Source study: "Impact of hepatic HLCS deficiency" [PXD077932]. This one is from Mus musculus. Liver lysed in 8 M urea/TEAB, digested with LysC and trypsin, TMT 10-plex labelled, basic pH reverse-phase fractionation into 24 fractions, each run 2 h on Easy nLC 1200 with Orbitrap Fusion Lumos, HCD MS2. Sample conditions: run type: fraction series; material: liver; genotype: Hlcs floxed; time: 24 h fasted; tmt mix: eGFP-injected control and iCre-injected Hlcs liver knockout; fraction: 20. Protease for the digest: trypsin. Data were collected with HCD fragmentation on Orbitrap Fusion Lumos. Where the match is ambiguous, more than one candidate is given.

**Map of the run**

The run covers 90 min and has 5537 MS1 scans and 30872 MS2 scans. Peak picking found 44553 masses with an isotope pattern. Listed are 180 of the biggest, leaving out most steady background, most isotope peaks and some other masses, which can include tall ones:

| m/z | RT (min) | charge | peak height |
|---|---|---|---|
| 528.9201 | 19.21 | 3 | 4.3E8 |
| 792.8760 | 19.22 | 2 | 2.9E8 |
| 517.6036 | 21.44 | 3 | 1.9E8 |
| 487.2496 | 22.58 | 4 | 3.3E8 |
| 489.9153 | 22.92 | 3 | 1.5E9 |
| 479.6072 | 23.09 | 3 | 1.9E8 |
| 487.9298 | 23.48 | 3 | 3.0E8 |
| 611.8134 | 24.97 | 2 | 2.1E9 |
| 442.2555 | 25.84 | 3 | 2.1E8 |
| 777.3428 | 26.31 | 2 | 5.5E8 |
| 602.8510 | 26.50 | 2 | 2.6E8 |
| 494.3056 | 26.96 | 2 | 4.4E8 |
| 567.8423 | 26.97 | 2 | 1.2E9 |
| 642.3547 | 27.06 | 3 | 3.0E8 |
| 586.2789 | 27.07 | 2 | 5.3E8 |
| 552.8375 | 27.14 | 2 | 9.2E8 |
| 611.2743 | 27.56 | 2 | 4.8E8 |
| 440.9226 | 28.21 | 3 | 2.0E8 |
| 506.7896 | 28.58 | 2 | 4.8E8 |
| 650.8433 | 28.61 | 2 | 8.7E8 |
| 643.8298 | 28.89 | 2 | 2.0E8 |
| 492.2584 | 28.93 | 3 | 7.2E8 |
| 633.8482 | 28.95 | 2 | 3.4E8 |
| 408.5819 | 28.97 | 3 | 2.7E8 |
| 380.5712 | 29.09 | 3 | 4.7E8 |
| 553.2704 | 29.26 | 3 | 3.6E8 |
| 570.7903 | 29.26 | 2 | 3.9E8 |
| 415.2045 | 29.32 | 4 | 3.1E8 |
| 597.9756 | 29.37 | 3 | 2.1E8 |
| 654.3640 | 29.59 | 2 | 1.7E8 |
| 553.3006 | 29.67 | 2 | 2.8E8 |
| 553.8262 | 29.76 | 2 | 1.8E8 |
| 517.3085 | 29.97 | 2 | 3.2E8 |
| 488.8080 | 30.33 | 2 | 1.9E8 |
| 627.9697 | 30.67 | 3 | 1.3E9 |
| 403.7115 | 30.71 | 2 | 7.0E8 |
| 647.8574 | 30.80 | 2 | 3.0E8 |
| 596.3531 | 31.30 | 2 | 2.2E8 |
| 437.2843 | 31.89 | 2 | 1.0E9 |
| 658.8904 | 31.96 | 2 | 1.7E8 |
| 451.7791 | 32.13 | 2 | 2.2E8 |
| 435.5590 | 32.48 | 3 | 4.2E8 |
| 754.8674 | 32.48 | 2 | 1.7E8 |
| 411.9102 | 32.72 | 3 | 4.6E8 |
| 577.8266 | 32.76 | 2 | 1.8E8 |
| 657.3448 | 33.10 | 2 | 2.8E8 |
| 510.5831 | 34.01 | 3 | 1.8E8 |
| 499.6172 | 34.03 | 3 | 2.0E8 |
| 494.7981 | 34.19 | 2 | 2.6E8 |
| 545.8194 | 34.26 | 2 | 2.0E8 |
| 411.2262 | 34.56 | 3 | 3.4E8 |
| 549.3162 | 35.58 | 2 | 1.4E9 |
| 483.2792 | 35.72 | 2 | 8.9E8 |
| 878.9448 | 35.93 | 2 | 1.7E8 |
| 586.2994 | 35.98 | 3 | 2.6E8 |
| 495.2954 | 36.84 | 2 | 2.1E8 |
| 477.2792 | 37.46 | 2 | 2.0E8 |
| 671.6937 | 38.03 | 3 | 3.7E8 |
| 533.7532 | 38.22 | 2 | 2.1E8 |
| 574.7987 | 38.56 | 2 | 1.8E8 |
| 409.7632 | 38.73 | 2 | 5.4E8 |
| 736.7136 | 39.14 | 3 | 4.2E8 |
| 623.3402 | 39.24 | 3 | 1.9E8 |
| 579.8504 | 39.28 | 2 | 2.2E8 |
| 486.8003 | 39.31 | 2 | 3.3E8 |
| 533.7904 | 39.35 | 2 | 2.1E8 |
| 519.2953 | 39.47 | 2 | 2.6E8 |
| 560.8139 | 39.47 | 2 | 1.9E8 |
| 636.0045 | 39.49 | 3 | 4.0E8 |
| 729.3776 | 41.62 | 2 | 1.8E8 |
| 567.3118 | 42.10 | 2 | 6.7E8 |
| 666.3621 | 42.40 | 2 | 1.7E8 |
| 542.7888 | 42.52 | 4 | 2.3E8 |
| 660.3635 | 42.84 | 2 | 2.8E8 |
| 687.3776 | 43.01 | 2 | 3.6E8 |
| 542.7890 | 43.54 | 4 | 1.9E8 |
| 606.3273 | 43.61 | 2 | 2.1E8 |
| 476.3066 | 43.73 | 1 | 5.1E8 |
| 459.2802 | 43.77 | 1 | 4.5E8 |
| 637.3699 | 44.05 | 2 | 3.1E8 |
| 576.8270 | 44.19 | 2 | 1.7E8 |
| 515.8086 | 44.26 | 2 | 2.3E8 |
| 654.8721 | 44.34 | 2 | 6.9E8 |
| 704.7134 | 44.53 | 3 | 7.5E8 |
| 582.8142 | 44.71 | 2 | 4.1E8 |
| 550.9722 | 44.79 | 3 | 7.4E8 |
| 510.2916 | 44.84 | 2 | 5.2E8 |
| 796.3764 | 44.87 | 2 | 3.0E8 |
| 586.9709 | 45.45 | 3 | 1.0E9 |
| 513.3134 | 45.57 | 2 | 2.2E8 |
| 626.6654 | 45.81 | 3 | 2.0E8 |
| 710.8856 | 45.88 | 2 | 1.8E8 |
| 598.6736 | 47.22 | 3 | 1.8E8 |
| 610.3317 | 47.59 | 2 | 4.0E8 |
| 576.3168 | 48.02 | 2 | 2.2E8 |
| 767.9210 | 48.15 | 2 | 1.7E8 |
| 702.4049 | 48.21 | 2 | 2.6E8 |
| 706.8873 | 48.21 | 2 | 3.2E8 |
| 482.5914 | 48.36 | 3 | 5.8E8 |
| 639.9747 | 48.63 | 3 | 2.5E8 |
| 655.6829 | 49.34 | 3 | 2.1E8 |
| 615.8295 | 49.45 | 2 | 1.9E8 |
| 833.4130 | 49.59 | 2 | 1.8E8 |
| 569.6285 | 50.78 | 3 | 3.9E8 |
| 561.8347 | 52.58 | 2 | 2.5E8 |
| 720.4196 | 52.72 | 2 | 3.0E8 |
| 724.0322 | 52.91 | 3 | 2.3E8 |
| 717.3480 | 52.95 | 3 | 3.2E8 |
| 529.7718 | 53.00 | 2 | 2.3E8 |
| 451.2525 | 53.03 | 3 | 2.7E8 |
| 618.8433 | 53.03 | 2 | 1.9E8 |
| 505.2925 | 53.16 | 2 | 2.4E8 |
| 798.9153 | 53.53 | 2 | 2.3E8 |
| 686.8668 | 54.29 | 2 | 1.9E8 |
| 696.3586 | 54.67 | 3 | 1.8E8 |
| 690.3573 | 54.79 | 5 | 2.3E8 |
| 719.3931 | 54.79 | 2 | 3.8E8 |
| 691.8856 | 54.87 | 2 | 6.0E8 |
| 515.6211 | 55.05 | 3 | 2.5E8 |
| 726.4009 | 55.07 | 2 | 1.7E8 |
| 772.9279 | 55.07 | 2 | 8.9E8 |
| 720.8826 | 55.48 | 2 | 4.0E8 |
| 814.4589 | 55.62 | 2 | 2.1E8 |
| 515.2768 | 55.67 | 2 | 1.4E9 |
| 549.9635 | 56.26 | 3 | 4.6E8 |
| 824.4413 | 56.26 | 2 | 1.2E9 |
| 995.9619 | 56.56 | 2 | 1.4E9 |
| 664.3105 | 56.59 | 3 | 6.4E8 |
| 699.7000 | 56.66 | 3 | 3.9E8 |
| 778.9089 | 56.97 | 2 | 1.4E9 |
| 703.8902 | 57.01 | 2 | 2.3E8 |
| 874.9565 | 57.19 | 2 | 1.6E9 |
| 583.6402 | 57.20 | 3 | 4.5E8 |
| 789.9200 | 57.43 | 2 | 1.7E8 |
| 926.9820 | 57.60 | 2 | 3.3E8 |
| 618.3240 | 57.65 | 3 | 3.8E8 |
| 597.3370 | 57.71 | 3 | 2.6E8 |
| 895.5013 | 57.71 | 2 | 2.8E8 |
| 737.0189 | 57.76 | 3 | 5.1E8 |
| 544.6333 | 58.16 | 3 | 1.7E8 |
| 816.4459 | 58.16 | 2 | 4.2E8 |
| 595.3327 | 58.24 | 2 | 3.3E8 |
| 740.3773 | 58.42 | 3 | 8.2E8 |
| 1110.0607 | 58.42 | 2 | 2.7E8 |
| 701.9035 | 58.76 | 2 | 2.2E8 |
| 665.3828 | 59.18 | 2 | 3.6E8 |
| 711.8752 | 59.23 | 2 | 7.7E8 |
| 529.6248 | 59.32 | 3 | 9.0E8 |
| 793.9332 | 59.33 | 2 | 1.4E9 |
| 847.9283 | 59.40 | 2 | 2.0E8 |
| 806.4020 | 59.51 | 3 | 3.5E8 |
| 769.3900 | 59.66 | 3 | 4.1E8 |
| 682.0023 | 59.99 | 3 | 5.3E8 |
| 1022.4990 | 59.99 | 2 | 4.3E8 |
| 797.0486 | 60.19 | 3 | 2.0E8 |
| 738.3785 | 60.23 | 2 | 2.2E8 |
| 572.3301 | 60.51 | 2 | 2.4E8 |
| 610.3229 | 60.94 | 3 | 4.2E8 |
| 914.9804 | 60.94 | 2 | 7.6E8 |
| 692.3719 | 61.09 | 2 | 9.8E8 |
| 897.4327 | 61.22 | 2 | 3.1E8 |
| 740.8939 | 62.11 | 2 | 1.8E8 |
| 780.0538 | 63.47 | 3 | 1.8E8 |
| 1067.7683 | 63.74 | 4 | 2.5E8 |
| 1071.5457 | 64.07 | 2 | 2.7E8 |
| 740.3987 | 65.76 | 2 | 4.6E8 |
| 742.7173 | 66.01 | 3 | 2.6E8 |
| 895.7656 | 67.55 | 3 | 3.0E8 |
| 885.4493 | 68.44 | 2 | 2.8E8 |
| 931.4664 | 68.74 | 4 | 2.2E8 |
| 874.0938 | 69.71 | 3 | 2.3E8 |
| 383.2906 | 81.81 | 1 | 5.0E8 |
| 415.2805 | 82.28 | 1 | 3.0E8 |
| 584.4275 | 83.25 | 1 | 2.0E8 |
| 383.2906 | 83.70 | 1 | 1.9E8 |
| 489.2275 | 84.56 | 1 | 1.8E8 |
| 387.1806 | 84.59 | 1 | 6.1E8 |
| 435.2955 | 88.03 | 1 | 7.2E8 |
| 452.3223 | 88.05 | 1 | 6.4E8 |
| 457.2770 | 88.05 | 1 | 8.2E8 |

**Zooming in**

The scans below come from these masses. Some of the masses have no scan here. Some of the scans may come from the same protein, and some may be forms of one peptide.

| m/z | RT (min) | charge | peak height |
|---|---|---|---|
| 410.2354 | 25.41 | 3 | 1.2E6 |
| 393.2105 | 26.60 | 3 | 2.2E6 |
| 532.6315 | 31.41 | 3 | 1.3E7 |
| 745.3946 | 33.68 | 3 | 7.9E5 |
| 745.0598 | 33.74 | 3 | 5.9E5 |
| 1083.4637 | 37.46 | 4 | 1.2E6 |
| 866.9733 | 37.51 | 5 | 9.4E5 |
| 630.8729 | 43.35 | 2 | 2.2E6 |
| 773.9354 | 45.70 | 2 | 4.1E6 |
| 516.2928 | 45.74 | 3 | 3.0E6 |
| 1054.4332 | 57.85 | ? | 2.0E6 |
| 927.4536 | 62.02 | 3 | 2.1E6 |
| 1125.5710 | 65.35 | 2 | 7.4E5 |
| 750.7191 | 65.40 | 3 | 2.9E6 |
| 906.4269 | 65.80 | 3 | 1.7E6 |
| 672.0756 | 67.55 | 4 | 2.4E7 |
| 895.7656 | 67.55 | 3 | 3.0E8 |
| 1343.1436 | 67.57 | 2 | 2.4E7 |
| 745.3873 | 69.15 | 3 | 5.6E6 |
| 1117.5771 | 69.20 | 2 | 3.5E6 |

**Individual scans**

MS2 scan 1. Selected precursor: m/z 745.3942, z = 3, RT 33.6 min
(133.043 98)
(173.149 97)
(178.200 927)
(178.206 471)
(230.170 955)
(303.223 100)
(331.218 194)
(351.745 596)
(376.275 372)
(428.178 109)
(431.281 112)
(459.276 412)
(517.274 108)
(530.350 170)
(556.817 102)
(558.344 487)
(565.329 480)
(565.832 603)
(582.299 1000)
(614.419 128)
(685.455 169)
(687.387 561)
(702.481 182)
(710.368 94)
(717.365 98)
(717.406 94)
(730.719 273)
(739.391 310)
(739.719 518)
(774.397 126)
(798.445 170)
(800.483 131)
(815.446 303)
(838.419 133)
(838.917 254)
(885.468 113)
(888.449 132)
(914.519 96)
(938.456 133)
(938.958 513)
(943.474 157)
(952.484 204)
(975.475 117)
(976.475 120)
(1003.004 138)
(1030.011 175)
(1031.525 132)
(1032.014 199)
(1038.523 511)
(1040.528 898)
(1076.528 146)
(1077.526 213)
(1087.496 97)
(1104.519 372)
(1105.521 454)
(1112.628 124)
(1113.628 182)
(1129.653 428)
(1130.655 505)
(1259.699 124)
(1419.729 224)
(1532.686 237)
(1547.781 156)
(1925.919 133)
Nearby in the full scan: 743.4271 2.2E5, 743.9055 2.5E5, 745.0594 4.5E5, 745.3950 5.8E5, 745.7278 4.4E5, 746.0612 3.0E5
Peak identities: 376.275 y1 +K(tmt), 702.481 y4 +AVR, 351.745 y4++, 1129.653 y8, 565.329 y8++, 838.419 y12++, 331.218 b1 +(tmt)-T, 459.276 b2 +Q, 558.344 b3 +V, 687.387 b4 +E, 815.446 b5 +Q, 975.475 b6 +C(cam), 1104.519 b7 +E, 614.419 y3-NH3, 685.455 y4-NH3, 800.483 y5-NH3, 914.519 y6-NH3, 1112.628 y8-NH3, 556.817 y8-NH3++, 943.474 y14-NH3++, 1087.496 b7-NH3, 303.223 a1, 431.281 a2, 530.350 a3, 1076.528 a7, 739.391 precursor-NH3+++, 428.178 int PTND, 133.043 C(cam) immonium, 230.170 tag ion, 565.832 y8++ isotope, 739.719 precursor-NH3+++ isotope, 838.917 y12++ isotope, 976.475 b6 isotope, 1077.526 a7 isotope, 1105.521 b7 isotope, 1113.628 y8-NH3 isotope, 1130.655 y8 isotope
Call: (tmt)-TQVEQC(cam)EPTNDAVRK(tmt) selected as M+1 [0.99]

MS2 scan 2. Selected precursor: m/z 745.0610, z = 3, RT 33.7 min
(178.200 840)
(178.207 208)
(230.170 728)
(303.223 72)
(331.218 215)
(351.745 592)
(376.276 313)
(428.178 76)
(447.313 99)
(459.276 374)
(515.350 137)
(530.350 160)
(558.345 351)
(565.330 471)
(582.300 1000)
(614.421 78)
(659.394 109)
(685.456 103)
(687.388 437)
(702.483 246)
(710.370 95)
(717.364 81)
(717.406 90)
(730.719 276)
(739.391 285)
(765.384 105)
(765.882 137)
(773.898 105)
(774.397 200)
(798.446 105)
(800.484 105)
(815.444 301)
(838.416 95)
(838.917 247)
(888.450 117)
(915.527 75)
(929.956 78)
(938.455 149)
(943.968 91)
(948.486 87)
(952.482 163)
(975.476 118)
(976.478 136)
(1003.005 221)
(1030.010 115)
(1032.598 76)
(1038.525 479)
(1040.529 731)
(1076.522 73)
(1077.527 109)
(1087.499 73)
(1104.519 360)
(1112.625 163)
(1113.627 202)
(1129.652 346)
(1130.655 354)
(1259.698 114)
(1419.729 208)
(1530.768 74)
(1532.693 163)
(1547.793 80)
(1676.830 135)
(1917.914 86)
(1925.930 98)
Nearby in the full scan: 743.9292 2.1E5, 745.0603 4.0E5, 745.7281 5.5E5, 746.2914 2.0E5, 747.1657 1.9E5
Peak identities: 376.276 y1 +K(tmt), 702.483 y4 +AVR, 351.745 y4++, 1032.598 y7 +TND, 1129.652 y8 +P, 565.330 y8++, 773.898 y11++ +QC(cam)E, 838.416 y12++ +E, 331.218 b1 +(tmt)-T, 459.276 b2 +Q, 558.345 b3 +V, 687.388 b4 +E, 815.444 b5 +Q, 975.476 b6 +C(cam), 1104.519 b7 +E, 515.350 y2-NH3, 614.421 y3-NH3, 685.456 y4-NH3, 800.484 y5-NH3, 1112.625 y8-NH3, 765.384 y11-NH3++, 1087.499 b7-NH3, 303.223 a1, 530.350 a3, 659.394 a4, 1076.522 a7, 739.391 precursor-NH3+++, 428.178 int PTND, 230.170 tag ion, 765.882 y11-NH3++ isotope, 976.478 b6 isotope, 1113.627 y8-NH3 isotope, 1130.655 y8 isotope
Call: (tmt)-TQVEQC(cam)EPTNDAVRK(tmt) [0.99]

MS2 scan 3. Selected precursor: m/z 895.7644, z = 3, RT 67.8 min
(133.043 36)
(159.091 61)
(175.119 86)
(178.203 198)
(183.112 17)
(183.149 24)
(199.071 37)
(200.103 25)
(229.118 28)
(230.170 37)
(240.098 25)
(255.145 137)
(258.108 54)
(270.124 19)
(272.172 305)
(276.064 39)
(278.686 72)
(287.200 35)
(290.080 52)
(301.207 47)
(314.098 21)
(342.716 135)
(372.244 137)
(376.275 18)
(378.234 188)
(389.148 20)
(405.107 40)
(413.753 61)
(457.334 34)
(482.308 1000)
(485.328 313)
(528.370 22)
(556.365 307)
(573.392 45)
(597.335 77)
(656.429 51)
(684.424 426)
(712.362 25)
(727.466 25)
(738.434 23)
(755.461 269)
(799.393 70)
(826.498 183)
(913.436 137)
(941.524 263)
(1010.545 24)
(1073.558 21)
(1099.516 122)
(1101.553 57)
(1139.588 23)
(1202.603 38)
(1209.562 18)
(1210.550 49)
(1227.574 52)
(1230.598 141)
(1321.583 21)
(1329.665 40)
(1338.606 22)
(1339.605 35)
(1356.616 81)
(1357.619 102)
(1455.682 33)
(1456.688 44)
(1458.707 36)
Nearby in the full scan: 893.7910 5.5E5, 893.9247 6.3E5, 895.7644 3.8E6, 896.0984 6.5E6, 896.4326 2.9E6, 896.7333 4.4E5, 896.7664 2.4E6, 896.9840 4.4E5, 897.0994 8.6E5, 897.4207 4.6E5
Peak identities: 175.119 y1 +R, 272.172 y2 +P, 482.308 y4 +PI, 597.335 y5 +D, 712.362 y6 +D, 799.393 y7 +S, 913.436 y8 +N, 1099.516 y9 +W, 1227.574 y10 +Q, 1356.616 y11 +E, 1455.682 y12 +V, 301.207 b1 +(tmt)-A, 372.244 b2 +A, 485.328 b3 +L, 556.365 b4 +A, 684.424 b5 +Q, 755.461 b6 +A, 826.498 b7 +A, 941.524 b8 +D, 1101.553 b9 +C(cam), 1230.598 b10 +E, 1329.665 b11 +V, 1458.707 b12 +E, 255.145 y2-NH3, 1209.562 y10-H2O, 1210.550 y10-NH3, 1338.606 y11-H2O, 738.434 b6-NH3, 457.334 a3, 528.370 a4, 656.429 a5, 727.466 a6, 1073.558 a9, 1202.603 a10, 200.103 int AQ, 229.118 int EV, 240.098 int EQ-H2O, 258.108 int EQ, 276.064 int DC(cam), 290.080 int C(cam)E, 389.148 int C(cam)EV, 405.107 int DC(cam)E, 133.043 C(cam) immonium, 159.091 W immonium, 230.170 tag ion, 1339.605 y11-H2O isotope, 1357.619 y11 isotope, 1456.688 y12 isotope
Call: (tmt)-AALAQAADC(cam)EVEQWNSDDPIPR [0.99]

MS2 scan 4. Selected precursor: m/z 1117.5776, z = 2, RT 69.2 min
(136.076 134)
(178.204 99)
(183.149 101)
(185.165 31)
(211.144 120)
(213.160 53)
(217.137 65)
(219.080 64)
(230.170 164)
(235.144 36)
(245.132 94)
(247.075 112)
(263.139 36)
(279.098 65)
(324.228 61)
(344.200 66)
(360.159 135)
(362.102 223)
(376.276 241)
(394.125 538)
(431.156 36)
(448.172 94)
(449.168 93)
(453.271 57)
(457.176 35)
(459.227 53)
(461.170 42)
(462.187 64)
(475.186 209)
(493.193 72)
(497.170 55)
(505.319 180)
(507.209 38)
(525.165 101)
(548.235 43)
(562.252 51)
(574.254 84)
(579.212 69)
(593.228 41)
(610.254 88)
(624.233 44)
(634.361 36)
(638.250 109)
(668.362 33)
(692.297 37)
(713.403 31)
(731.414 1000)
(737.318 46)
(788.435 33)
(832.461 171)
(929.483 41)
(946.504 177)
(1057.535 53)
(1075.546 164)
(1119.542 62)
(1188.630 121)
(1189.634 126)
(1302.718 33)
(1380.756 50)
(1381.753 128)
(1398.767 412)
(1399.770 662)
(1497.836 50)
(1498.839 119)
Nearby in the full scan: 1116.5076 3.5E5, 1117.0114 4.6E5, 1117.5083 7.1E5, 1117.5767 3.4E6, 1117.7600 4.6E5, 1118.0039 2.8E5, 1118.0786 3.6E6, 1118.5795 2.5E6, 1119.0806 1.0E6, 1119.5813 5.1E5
Peak identities: 376.276 y1 +K(tmt), 505.319 y2 +E, 634.361 y3 +E, 731.414 y4 +P, 832.461 y5 +T, 946.504 y6 +N, 1075.546 y7 +E, 1188.630 y8 +I, 1398.767 y10 +PI, 1497.836 y11 +V, 279.098 b2 +YD, 394.125 b3 +D, 525.165 b4 +M, 638.250 b5 +L, 737.318 b6 +V, 713.403 y4-H2O, 929.483 y6-NH3, 1057.535 y7-H2O, 1380.756 y10-H2O, 1381.753 y10-NH3, 497.170 a4, 610.254 a5, 183.149 int PI-CO, 185.165 int LV-CO, 211.144 int PI, 213.160 int LV, 217.137 int ML-CO, 219.080 int DM-CO, 245.132 int ML, 247.075 int DM, 324.228 int PII, 344.200 int MLV, 360.159 int DML, 362.102 int DDM, 453.271 int PIIE, 459.227 int DMLV, 475.186 int DDML, 668.362 int PIIENT, 136.076 Y immonium, 230.170 tag ion, 1189.634 y8 isotope, 1399.770 y10 isotope
Call: YDDMLVVPIIENTPEEK(tmt) [0.99]

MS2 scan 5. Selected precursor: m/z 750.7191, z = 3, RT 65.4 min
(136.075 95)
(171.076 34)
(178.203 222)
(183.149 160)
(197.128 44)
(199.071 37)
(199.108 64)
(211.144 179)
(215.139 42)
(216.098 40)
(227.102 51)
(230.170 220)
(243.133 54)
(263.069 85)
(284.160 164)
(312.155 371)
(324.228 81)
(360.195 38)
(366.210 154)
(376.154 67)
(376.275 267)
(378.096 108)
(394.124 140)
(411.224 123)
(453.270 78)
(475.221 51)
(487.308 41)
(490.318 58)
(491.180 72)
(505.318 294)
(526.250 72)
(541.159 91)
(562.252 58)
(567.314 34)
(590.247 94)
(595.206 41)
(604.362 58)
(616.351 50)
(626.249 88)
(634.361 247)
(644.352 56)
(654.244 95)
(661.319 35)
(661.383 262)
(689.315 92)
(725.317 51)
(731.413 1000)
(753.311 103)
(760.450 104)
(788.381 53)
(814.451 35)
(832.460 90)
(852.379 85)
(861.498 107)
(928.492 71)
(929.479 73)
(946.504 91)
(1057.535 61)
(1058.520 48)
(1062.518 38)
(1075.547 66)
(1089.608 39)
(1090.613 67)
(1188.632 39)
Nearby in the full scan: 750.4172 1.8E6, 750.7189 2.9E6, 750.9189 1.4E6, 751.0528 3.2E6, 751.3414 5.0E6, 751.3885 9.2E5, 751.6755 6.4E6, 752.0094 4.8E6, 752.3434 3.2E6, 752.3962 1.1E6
Relative to scan 4, this peptide measures about 15.99 Da heavier. The peaks in common include that scan's y1, y2, y3, y4, y5, y6, y7 and y8. Moved by the same mass: scan 4's b4 to 541.159, b5 to 654.244, b6 to 753.311.
Peak identities: 376.275 y1 +K(tmt), 505.318 y2 +E, 634.361 y3 +E, 731.413 y4 +P, 366.210 y4++, 832.460 y5 +T, 946.504 y6 +N, 1075.547 y7 +E, 1188.632 y8 +I, 394.124 b3 +YDD, 541.159 b4 +M(ox), 654.244 b5 +L, 753.311 b6 +V, 852.379 b7 +V, 1062.518 b9 +PI, 487.308 y2-H2O, 616.351 y3-H2O, 814.451 y5-H2O, 928.492 y6-H2O, 929.479 y6-NH3, 1057.535 y7-H2O, 1058.520 y7-NH3, 590.247 b5-CH4SO, 689.315 b6-CH4SO, 788.381 b7-CH4SO, 626.249 a5, 725.317 a6, 183.149 int PI-CO, 197.128 int VP, 199.108 int TP, 211.144 int PI, 215.139 int IE-CO, 216.098 int NT, 227.102 int PE, 243.133 int IE, 263.069 int DM(ox), 324.228 int PII, 360.195 int M(ox)LV, 376.154 int DM(ox)L, 378.096 int DDM(ox), 453.270 int PIIE, 475.221 int DM(ox)LV, 491.180 int DDM(ox)L, 567.314 int PIIEN, 136.075 Y immonium, 230.170 tag ion
Call: YDDM(ox)LVVPIIENTPEEK(tmt) [0.99]

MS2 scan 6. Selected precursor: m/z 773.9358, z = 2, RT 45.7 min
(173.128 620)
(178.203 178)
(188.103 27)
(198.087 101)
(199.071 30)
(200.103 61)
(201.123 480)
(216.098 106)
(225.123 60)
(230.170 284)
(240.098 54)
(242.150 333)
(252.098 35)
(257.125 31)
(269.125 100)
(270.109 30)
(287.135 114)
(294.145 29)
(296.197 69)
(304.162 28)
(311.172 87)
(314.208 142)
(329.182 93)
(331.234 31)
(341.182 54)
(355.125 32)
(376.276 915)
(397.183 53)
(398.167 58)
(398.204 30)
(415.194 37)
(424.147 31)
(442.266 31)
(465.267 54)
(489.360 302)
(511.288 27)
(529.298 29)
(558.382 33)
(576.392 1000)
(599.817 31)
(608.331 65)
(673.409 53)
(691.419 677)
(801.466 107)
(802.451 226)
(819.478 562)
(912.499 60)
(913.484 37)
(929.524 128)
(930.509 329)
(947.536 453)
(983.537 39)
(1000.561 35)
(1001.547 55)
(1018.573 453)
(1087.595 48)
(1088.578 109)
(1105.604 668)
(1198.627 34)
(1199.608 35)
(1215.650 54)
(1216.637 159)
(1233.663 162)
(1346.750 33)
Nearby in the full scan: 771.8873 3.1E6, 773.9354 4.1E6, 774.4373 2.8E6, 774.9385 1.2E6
Peak identities: 376.276 y1 +K(tmt), 489.360 y2 +I, 576.392 y3 +S, 691.419 y4 +D, 819.478 y5 +Q, 947.536 y6 +Q, 1018.573 y7 +A, 1105.604 y8 +S, 1233.663 y9 +Q, 1346.750 y10 +I, 201.123 b2 +SI, 314.208 b3 +I, 442.266 b4 +Q, 529.298 b5 +S, 558.382 y3-H2O, 673.409 y4-H2O, 801.466 y5-H2O, 802.451 y5-NH3, 929.524 y6-H2O, 930.509 y6-NH3, 465.267 y6-H2O++, 1000.561 y7-H2O, 1001.547 y7-NH3, 1087.595 y8-H2O, 1088.578 y8-NH3, 1215.650 y9-H2O, 1216.637 y9-NH3, 608.331 y9-H2O++, 296.197 b3-H2O, 511.288 b5-H2O, 173.128 a2, 188.103 int QS-CO, 198.087 int QS-H2O, 200.103 int AQ, 216.098 int QS, 242.150 int IQ, 257.125 int QQ, 269.125 int QSA-H2O, 287.135 int QSA, 311.172 int IQS-H2O, 329.182 int IQS, 415.194 int QSAQ, 230.170 tag ion
Call: SIIQSAQQDSIK(tmt) [0.99]

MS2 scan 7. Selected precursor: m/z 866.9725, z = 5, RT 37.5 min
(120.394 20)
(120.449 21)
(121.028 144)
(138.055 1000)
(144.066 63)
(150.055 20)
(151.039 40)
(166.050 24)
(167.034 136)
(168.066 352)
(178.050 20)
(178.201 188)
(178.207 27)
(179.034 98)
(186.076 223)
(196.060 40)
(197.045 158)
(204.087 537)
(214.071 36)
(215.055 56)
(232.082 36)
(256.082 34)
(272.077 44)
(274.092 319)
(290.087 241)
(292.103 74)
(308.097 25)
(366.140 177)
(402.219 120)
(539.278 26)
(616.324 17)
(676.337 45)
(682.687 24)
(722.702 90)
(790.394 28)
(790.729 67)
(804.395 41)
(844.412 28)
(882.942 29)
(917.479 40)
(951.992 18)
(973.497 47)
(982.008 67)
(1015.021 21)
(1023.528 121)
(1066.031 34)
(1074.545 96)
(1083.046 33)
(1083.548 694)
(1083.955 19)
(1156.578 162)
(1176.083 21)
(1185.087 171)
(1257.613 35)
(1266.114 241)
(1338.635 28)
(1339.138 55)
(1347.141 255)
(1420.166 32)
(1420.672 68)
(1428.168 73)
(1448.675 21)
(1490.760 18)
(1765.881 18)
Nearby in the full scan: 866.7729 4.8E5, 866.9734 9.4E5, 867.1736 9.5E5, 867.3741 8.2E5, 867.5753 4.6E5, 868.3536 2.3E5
Peak identities: 402.219 b2 +(tmt)-GD, 539.278 b3 +H, 676.337 b4 +H, 804.395 b5 +Q, 917.479 b6 +L, 138.055 HexNAc fragment oxonium, 144.066 HexNAc fragment oxonium, 168.066 HexNAc-2H2O oxonium, 186.076 HexNAc-H2O oxonium, 204.087 HexNAc oxonium, 274.092 NeuAc-H2O oxonium, 290.087 NeuGc-H2O oxonium, 292.103 NeuAc oxonium, 308.097 NeuGc oxonium, 366.140 HexHexNAc oxonium, 722.702 Y1+++, 790.394 Y2+++, 844.412 Y3+++, 982.008 Y0++, 1083.548 Y1++, 1156.578 Y1+Fuc++, 1185.087 Y2++, 1266.114 Y3++, 1347.141 Y4++, 1428.168 Y5++, 790.729 Y2+++ isotope
Call: (tmt)-GDHHQLSHYN(HexNAc4Hex5Fuc1NeuAc1NeuGc1)LTGVR selected as M+1 [0.90]

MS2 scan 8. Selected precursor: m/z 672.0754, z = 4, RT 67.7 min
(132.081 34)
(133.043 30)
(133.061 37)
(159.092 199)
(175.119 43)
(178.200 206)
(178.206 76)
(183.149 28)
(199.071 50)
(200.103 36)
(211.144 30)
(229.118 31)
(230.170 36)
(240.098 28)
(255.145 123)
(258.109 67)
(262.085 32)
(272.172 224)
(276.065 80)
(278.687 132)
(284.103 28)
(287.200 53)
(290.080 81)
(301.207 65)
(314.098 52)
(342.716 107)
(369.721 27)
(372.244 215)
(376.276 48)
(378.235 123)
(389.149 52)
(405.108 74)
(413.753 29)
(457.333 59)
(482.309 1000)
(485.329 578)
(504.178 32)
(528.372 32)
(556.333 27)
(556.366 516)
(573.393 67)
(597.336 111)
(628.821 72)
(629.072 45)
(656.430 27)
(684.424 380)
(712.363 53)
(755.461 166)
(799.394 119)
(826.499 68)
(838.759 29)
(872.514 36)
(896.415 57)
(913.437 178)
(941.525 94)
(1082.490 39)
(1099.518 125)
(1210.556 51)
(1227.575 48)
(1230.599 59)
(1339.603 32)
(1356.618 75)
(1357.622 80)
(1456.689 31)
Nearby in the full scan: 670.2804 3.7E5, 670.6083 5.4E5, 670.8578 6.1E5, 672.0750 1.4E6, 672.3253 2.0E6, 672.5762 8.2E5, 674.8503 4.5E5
The same neutral mass as scan 3, in a different charge state and at about the same time. The peaks in common include that scan's y4, y5, y6, y7, y8, y9, y10 and y11.
Peak identities: 175.119 y1 +R, 272.172 y2 +P, 482.309 y4 +PI, 597.336 y5 +D, 712.363 y6 +D, 799.394 y7 +S, 913.437 y8 +N, 1099.518 y9 +W, 1227.575 y10 +Q, 1356.618 y11 +E, 301.207 b1 +(tmt)-A, 372.244 b2 +A, 485.329 b3 +L, 556.366 b4 +A, 684.424 b5 +Q, 755.461 b6 +A, 826.499 b7 +A, 941.525 b8 +D, 1230.599 b10 +C(cam)E, 255.145 y2-NH3, 896.415 y8-NH3, 1082.490 y9-NH3, 1210.556 y10-NH3, 1339.603 y11-NH3, 457.333 a3, 528.372 a4, 656.430 a5, 183.149 int PI-CO, 200.103 int AQ, 211.144 int PI, 229.118 int EV, 240.098 int EQ-H2O, 258.109 int EQ, 262.085 int C(cam)E-CO, 276.065 int DC(cam), 290.080 int C(cam)E, 389.149 int C(cam)EV, 405.108 int DC(cam)E, 504.178 int DC(cam)EV, 133.043 C(cam) immonium, 159.092 W immonium, 230.170 tag ion, 1357.622 y11 isotope
Call: (tmt)-AALAQAADC(cam)EVEQWNSDDPIPR [0.99]

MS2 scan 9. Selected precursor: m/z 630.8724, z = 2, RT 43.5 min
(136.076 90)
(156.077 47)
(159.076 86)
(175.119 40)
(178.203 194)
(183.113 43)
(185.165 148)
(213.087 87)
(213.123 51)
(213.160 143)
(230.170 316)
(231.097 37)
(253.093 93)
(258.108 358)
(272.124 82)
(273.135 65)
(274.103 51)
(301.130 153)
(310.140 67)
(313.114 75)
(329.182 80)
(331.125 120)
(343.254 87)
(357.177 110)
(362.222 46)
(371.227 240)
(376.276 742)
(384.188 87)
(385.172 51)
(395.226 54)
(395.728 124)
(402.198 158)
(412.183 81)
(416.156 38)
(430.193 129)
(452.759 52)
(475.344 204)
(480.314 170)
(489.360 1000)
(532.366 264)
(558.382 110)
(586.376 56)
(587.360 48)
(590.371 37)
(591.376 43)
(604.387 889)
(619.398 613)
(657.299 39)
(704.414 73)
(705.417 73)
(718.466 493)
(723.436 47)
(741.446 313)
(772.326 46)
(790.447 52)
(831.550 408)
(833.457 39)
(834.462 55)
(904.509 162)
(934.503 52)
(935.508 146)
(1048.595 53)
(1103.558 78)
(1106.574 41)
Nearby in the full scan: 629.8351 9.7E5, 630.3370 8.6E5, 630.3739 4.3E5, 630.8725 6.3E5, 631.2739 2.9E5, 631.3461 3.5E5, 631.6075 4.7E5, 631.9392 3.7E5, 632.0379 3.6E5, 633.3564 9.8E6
Peak identities: 376.276 y1 +K(tmt), 475.344 y2 +V, 532.366 y3 +G, 619.398 y4 +S, 718.466 y5 +V, 831.550 y6 +I, 587.360 y10++, 159.076 b2 +SA, 274.103 b3 +D, 331.125 b4 +G, 430.193 b5 +V, 313.114 b4-H2O, 412.183 b5-H2O, 402.198 a5, 272.124 int DGV, 230.170 tag ion
Call: SADGVIVSGVK(tmt) [0.99]

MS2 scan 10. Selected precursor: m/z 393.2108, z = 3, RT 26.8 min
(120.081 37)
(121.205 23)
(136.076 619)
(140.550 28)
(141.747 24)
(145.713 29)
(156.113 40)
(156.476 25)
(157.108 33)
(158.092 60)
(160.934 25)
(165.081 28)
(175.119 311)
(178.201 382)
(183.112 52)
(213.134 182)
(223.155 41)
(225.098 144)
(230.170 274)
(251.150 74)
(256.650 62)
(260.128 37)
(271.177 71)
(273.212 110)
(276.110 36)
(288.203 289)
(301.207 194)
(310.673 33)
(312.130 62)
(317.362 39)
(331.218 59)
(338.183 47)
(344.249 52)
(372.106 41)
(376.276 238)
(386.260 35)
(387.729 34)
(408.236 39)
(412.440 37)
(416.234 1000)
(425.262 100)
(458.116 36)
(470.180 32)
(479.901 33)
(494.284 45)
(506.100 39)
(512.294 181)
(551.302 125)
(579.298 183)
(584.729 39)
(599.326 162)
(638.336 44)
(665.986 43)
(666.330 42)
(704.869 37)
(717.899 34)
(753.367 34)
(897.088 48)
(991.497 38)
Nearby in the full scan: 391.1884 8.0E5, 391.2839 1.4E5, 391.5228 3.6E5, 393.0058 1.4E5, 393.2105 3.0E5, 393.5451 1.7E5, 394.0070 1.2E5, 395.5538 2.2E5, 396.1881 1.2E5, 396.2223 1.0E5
Peak identities: 175.119 y1 +R, 288.203 y2 +L, 425.262 y3 +H, 213.134 y3++, 512.294 y4 +S, 256.650 y4++, 599.326 y5 +S, 301.207 b1 +(tmt)-A, 416.234 b2 +D, 579.298 b3 +Y, 666.330 b4 +S, 753.367 b5 +S, 157.108 y1-H2O, 158.092 y1-NH3, 271.177 y2-NH3, 408.236 y3-NH3, 494.284 y4-H2O, 273.212 a1, 551.302 a3, 638.336 a4, 223.155 int HL-CO, 225.098 int SH, 251.150 int HL, 312.130 int SSH, 338.183 int SHL, 136.076 Y immonium, 230.170 tag ion
Call: (tmt)-ADYSSHLR [0.99]

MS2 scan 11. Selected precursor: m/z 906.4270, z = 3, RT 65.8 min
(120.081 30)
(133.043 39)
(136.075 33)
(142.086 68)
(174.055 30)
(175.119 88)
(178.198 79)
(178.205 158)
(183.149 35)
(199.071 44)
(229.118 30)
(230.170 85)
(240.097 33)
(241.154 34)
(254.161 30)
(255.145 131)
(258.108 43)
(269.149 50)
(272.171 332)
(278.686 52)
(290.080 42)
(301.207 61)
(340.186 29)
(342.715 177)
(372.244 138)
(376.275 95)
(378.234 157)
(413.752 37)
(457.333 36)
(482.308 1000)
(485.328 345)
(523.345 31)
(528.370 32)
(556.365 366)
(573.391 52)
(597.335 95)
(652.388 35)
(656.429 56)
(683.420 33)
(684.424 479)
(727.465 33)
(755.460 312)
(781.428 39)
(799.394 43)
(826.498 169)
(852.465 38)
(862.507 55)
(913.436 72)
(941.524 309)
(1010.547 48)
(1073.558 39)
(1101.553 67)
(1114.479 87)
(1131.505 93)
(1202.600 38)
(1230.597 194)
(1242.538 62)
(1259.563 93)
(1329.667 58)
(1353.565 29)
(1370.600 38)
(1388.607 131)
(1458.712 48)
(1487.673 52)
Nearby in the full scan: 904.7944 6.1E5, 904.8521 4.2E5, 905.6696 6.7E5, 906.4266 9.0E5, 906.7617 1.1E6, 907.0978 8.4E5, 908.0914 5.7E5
Relative to scan 8, the neutral mass is about 31.99 Da heavier. Shared peaks include that scan's b8, b10, y1, y2, y4, y5, y7 and y8. Moved by the same mass: that scan's y9 to 1131.505, y10 to 1259.563, y11 to 1388.607.
Peak identities: 175.119 y1 +R, 272.171 y2 +P, 482.308 y4 +PI, 597.335 y5 +D, 799.394 y7 +SD, 913.436 y8 +N, 1131.505 y9 +W(diox), 1259.563 y10 +Q, 1388.607 y11 +E, 1487.673 y12 +V, 301.207 b1 +(tmt)-A, 372.244 b2 +A, 485.328 b3 +L, 556.365 b4 +A, 684.424 b5 +Q, 755.460 b6 +A, 826.498 b7 +A, 941.524 b8 +D, 1101.553 b9 +C(cam), 1230.597 b10 +E, 1329.667 b11 +V, 1458.712 b12 +E, 254.161 y2-H2O, 255.145 y2-NH3, 1114.479 y9-NH3, 1242.538 y10-NH3, 1370.600 y11-H2O, 457.333 a3, 528.370 a4, 656.429 a5, 727.465 a6, 1073.558 a9, 1202.600 a10, 229.118 int EV, 240.097 int EQ-H2O, 258.108 int EQ, 290.080 int C(cam)E, 133.043 C(cam) immonium, 230.170 tag ion
Call: (tmt)-AALAQAADC(cam)EVEQW(diox)NSDDPIPR [0.90]

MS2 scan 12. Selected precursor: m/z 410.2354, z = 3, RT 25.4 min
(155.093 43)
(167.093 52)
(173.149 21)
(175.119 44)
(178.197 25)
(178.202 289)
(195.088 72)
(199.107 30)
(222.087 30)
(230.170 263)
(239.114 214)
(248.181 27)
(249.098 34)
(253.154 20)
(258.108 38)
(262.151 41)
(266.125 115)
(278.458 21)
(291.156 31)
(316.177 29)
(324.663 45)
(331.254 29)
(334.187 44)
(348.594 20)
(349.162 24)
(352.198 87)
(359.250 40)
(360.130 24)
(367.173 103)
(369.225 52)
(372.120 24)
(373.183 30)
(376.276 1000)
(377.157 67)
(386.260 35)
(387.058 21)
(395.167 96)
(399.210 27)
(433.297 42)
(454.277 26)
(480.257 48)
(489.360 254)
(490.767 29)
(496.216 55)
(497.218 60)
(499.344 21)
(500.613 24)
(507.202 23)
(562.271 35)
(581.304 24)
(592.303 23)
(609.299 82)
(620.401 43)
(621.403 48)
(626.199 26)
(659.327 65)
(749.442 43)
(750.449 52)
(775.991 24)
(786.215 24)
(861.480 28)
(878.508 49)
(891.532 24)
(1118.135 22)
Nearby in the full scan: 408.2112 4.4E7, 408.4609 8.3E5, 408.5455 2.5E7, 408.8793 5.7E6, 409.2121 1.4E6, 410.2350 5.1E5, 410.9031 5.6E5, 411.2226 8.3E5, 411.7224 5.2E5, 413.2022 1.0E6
Peak identities: 376.276 y1 +K(tmt), 489.360 y2 +I, 620.401 y3 +M, 749.442 y4 +E, 352.198 b3 +ITH, 480.257 b4 +Q, 609.299 b5 +E, 359.250 y1-NH3, 334.187 b3-H2O, 581.304 a5, 349.162 int THQ-H2O, 367.173 int THQ, 377.157 int HQE-H2O, 395.167 int HQE, 496.216 int THQE, 230.170 tag ion
Call: ITHQEMIK(tmt) [0.99]

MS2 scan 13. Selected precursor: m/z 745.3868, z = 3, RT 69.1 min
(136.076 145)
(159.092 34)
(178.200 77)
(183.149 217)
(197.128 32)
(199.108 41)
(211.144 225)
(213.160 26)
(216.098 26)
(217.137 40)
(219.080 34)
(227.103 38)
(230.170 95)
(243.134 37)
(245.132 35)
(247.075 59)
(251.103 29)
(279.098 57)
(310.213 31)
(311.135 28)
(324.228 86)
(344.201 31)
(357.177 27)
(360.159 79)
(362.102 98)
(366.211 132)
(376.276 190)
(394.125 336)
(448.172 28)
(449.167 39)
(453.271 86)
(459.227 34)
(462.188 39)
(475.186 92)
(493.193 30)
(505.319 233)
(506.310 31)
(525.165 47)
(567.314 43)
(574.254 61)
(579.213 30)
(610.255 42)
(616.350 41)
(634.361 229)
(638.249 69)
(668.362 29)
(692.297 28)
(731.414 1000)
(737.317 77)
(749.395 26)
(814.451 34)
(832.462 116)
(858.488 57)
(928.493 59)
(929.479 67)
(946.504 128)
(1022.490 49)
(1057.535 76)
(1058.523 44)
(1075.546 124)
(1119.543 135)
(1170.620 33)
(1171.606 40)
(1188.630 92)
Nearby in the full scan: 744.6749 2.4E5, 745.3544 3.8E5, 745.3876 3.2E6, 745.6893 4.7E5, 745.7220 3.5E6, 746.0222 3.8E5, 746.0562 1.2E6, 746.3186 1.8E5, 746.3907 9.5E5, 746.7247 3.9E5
The same neutral mass as scan 4, at another charge and at about the same time. Shared peaks include that scan's y1, y2, y3, y4, y5, y6, y7 and y8.
Peak identities: 376.276 y1 +K(tmt), 505.319 y2 +E, 634.361 y3 +E, 731.414 y4 +P, 366.211 y4++, 832.462 y5 +T, 946.504 y6 +N, 1075.546 y7 +E, 1188.630 y8 +I, 279.098 b2 +YD, 394.125 b3 +D, 525.165 b4 +M, 638.249 b5 +L, 737.317 b6 +V, 616.350 y3-H2O, 814.451 y5-H2O, 928.493 y6-H2O, 929.479 y6-NH3, 1057.535 y7-H2O, 1058.523 y7-NH3, 1170.620 y8-H2O, 1171.606 y8-NH3, 251.103 a2, 610.255 a5, 183.149 int PI-CO, 197.128 int VP, 199.108 int TP, 211.144 int PI, 213.160 int LV, 216.098 int NT, 217.137 int ML-CO, 219.080 int DM-CO, 227.103 int PE, 243.134 int IE, 245.132 int ML, 247.075 int DM, 310.213 int VPI, 324.228 int PII, 344.201 int MLV, 357.177 int IEN, 360.159 int DML, 362.102 int DDM, 453.271 int PIIE, 459.227 int DMLV, 475.186 int DDML, 567.314 int PIIEN, 668.362 int PIIENT, 136.076 Y immonium, 230.170 tag ion
Call: YDDMLVVPIIENTPEEK(tmt) [0.99]

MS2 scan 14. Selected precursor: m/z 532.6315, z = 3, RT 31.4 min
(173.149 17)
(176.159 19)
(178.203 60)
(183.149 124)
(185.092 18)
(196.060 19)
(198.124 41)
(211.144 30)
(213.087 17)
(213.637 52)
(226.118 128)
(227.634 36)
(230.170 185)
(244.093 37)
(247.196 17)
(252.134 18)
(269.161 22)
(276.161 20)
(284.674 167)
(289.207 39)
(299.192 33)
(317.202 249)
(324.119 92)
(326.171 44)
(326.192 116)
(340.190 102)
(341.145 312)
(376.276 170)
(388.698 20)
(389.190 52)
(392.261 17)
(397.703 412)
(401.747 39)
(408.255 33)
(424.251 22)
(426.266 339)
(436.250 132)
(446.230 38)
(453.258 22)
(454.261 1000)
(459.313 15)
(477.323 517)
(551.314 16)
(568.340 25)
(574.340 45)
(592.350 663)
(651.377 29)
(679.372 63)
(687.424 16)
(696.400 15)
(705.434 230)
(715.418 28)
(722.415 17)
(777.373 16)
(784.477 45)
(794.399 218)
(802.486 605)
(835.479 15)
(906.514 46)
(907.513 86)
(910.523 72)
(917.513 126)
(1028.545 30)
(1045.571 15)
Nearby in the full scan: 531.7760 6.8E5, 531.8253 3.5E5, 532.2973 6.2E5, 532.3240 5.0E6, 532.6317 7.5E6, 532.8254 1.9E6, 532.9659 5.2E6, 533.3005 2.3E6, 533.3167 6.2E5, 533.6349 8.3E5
Peak identities: 376.276 y1 +K(tmt), 477.323 y2 +T, 592.350 y3 +D, 705.434 y4 +I, 802.486 y5 +P, 401.747 y5++, 917.513 y6 +D, 1045.571 y7 +Q, 317.202 b1 +(tmt)-S, 454.261 b2 +H, 227.634 b2++, 551.314 b3 +P, 276.161 b3++, 679.372 b4 +Q, 340.190 b4++, 794.399 b5 +D, 397.703 b5++, 446.230 b6++ +P, 459.313 y2-H2O, 574.340 y3-H2O, 687.424 y4-H2O, 784.477 y5-H2O, 1028.545 y7-NH3, 436.250 b2-H2O, 777.373 b5-NH3, 388.698 b5-H2O++, 389.190 b5-NH3++, 289.207 a1, 426.266 a2, 651.377 a4, 183.149 int PI-CO, 185.092 int DP-CO, 198.124 int PQ-CO, 211.144 int PI, 213.087 int DP, 226.118 int PQ, 244.093 int QD, 326.171 int DPI, 341.145 int PQD, 230.170 tag ion
Call: (tmt)-SHPQDPIDTK(tmt) [0.99]

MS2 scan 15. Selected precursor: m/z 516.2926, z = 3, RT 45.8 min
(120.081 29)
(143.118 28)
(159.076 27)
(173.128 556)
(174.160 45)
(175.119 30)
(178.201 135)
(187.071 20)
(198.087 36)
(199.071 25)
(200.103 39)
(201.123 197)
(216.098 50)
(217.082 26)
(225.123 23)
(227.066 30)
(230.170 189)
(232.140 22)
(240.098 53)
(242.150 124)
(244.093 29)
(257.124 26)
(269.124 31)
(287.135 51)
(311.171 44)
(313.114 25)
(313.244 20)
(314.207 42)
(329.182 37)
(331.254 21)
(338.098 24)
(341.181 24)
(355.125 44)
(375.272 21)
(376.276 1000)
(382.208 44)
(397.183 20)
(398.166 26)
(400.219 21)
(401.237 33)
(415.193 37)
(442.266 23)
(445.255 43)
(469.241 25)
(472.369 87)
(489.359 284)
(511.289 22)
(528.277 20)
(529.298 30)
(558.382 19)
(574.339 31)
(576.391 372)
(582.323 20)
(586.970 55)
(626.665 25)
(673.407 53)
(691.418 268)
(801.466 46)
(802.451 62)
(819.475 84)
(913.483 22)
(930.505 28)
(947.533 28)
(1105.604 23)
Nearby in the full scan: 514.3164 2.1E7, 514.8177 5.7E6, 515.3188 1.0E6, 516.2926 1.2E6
The same neutral mass as scan 6, in a different charge state and at about the same time. Recurring here: that scan's b5, y1, y2, y3, y4, y5, y6 and y8.
Peak identities: 376.276 y1 +K(tmt), 489.359 y2 +I, 576.391 y3 +S, 691.418 y4 +D, 819.475 y5 +Q, 947.533 y6 +Q, 1105.604 y8 +SA, 201.123 b2 +SI, 314.207 b3 +I, 442.266 b4 +Q, 529.298 b5 +S, 558.382 y3-H2O, 673.407 y4-H2O, 801.466 y5-H2O, 802.451 y5-NH3, 401.237 y5-H2O++, 930.505 y6-NH3, 511.289 b5-H2O, 582.323 b6-H2O, 173.128 a2, 159.076 int SA, 198.087 int QS-H2O, 200.103 int AQ, 216.098 int QS, 242.150 int IQ, 244.093 int QD, 257.124 int QQ, 269.124 int QSA-H2O, 287.135 int QSA, 311.171 int IQS-H2O, 329.182 int IQS, 400.219 int IQSA, 415.193 int QSAQ, 230.170 tag ion
Call: SIIQSAQQDSIK(tmt) [0.99]

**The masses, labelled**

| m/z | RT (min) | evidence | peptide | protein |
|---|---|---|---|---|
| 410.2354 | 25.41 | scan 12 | ITHQEMIK(tmt) | Apip |
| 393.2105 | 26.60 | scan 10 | (tmt)-ADYSSHLR | Gcn1 |
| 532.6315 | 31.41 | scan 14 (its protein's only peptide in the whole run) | (tmt)-SHPQDPIDTK(tmt) | Qars1 (rests on one peptide) |
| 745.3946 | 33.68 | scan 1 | (tmt)-TQVEQC(cam)EPTNDAVRK(tmt) selected as M+1 | Gys2 |
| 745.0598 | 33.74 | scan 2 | (tmt)-TQVEQC(cam)EPTNDAVRK(tmt) | Gys2 |
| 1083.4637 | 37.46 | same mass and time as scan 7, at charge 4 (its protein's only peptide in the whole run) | (tmt)-GDHHQLSHYN(HexNAc4Hex5Fuc1NeuAc1NeuGc1)LTGVR selected as M+1 | Ggt5 (rests on one peptide) |
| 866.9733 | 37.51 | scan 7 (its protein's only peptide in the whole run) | (tmt)-GDHHQLSHYN(HexNAc4Hex5Fuc1NeuAc1NeuGc1)LTGVR selected as M+1 | Ggt5 (rests on one peptide) |
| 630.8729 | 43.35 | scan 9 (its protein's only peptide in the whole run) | SADGVIVSGVK(tmt) | Snx6 (rests on one peptide) |
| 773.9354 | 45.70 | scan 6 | SIIQSAQQDSIK(tmt) | Gcn1 |
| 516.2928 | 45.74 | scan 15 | SIIQSAQQDSIK(tmt) | Gcn1 |
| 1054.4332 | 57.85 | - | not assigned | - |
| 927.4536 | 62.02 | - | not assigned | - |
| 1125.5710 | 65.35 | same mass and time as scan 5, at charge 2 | YDDM(ox)LVVPIIENTPEEK(tmt) | Apip |
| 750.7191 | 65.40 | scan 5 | YDDM(ox)LVVPIIENTPEEK(tmt) | Apip |
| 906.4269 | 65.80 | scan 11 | (tmt)-AALAQAADC(cam)EVEQW(diox)NSDDPIPR | Grhpr |
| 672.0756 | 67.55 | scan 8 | (tmt)-AALAQAADC(cam)EVEQWNSDDPIPR | Grhpr |
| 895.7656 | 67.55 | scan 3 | (tmt)-AALAQAADC(cam)EVEQWNSDDPIPR | Grhpr |
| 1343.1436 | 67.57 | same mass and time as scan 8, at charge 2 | (tmt)-AALAQAADC(cam)EVEQWNSDDPIPR | Grhpr |
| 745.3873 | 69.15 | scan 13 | YDDMLVVPIIENTPEEK(tmt) | Apip |
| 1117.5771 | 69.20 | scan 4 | YDDMLVVPIIENTPEEK(tmt) | Apip |

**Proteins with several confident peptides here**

- Scans 4, 5, 12 and 13: 2 peptides of Methylthioribulose-1-phosphate dehydratase (Apip, Q9WVQ5). These scans cover residues 134-141 and 154-170 of its 241 residues.
- Scans 6, 10 and 15: 2 peptides of Stalled ribosome sensor GCN1 (Gcn1, E9PVA8). These scans cover residues 777-788 and 2184-2191 of its 2671 residues.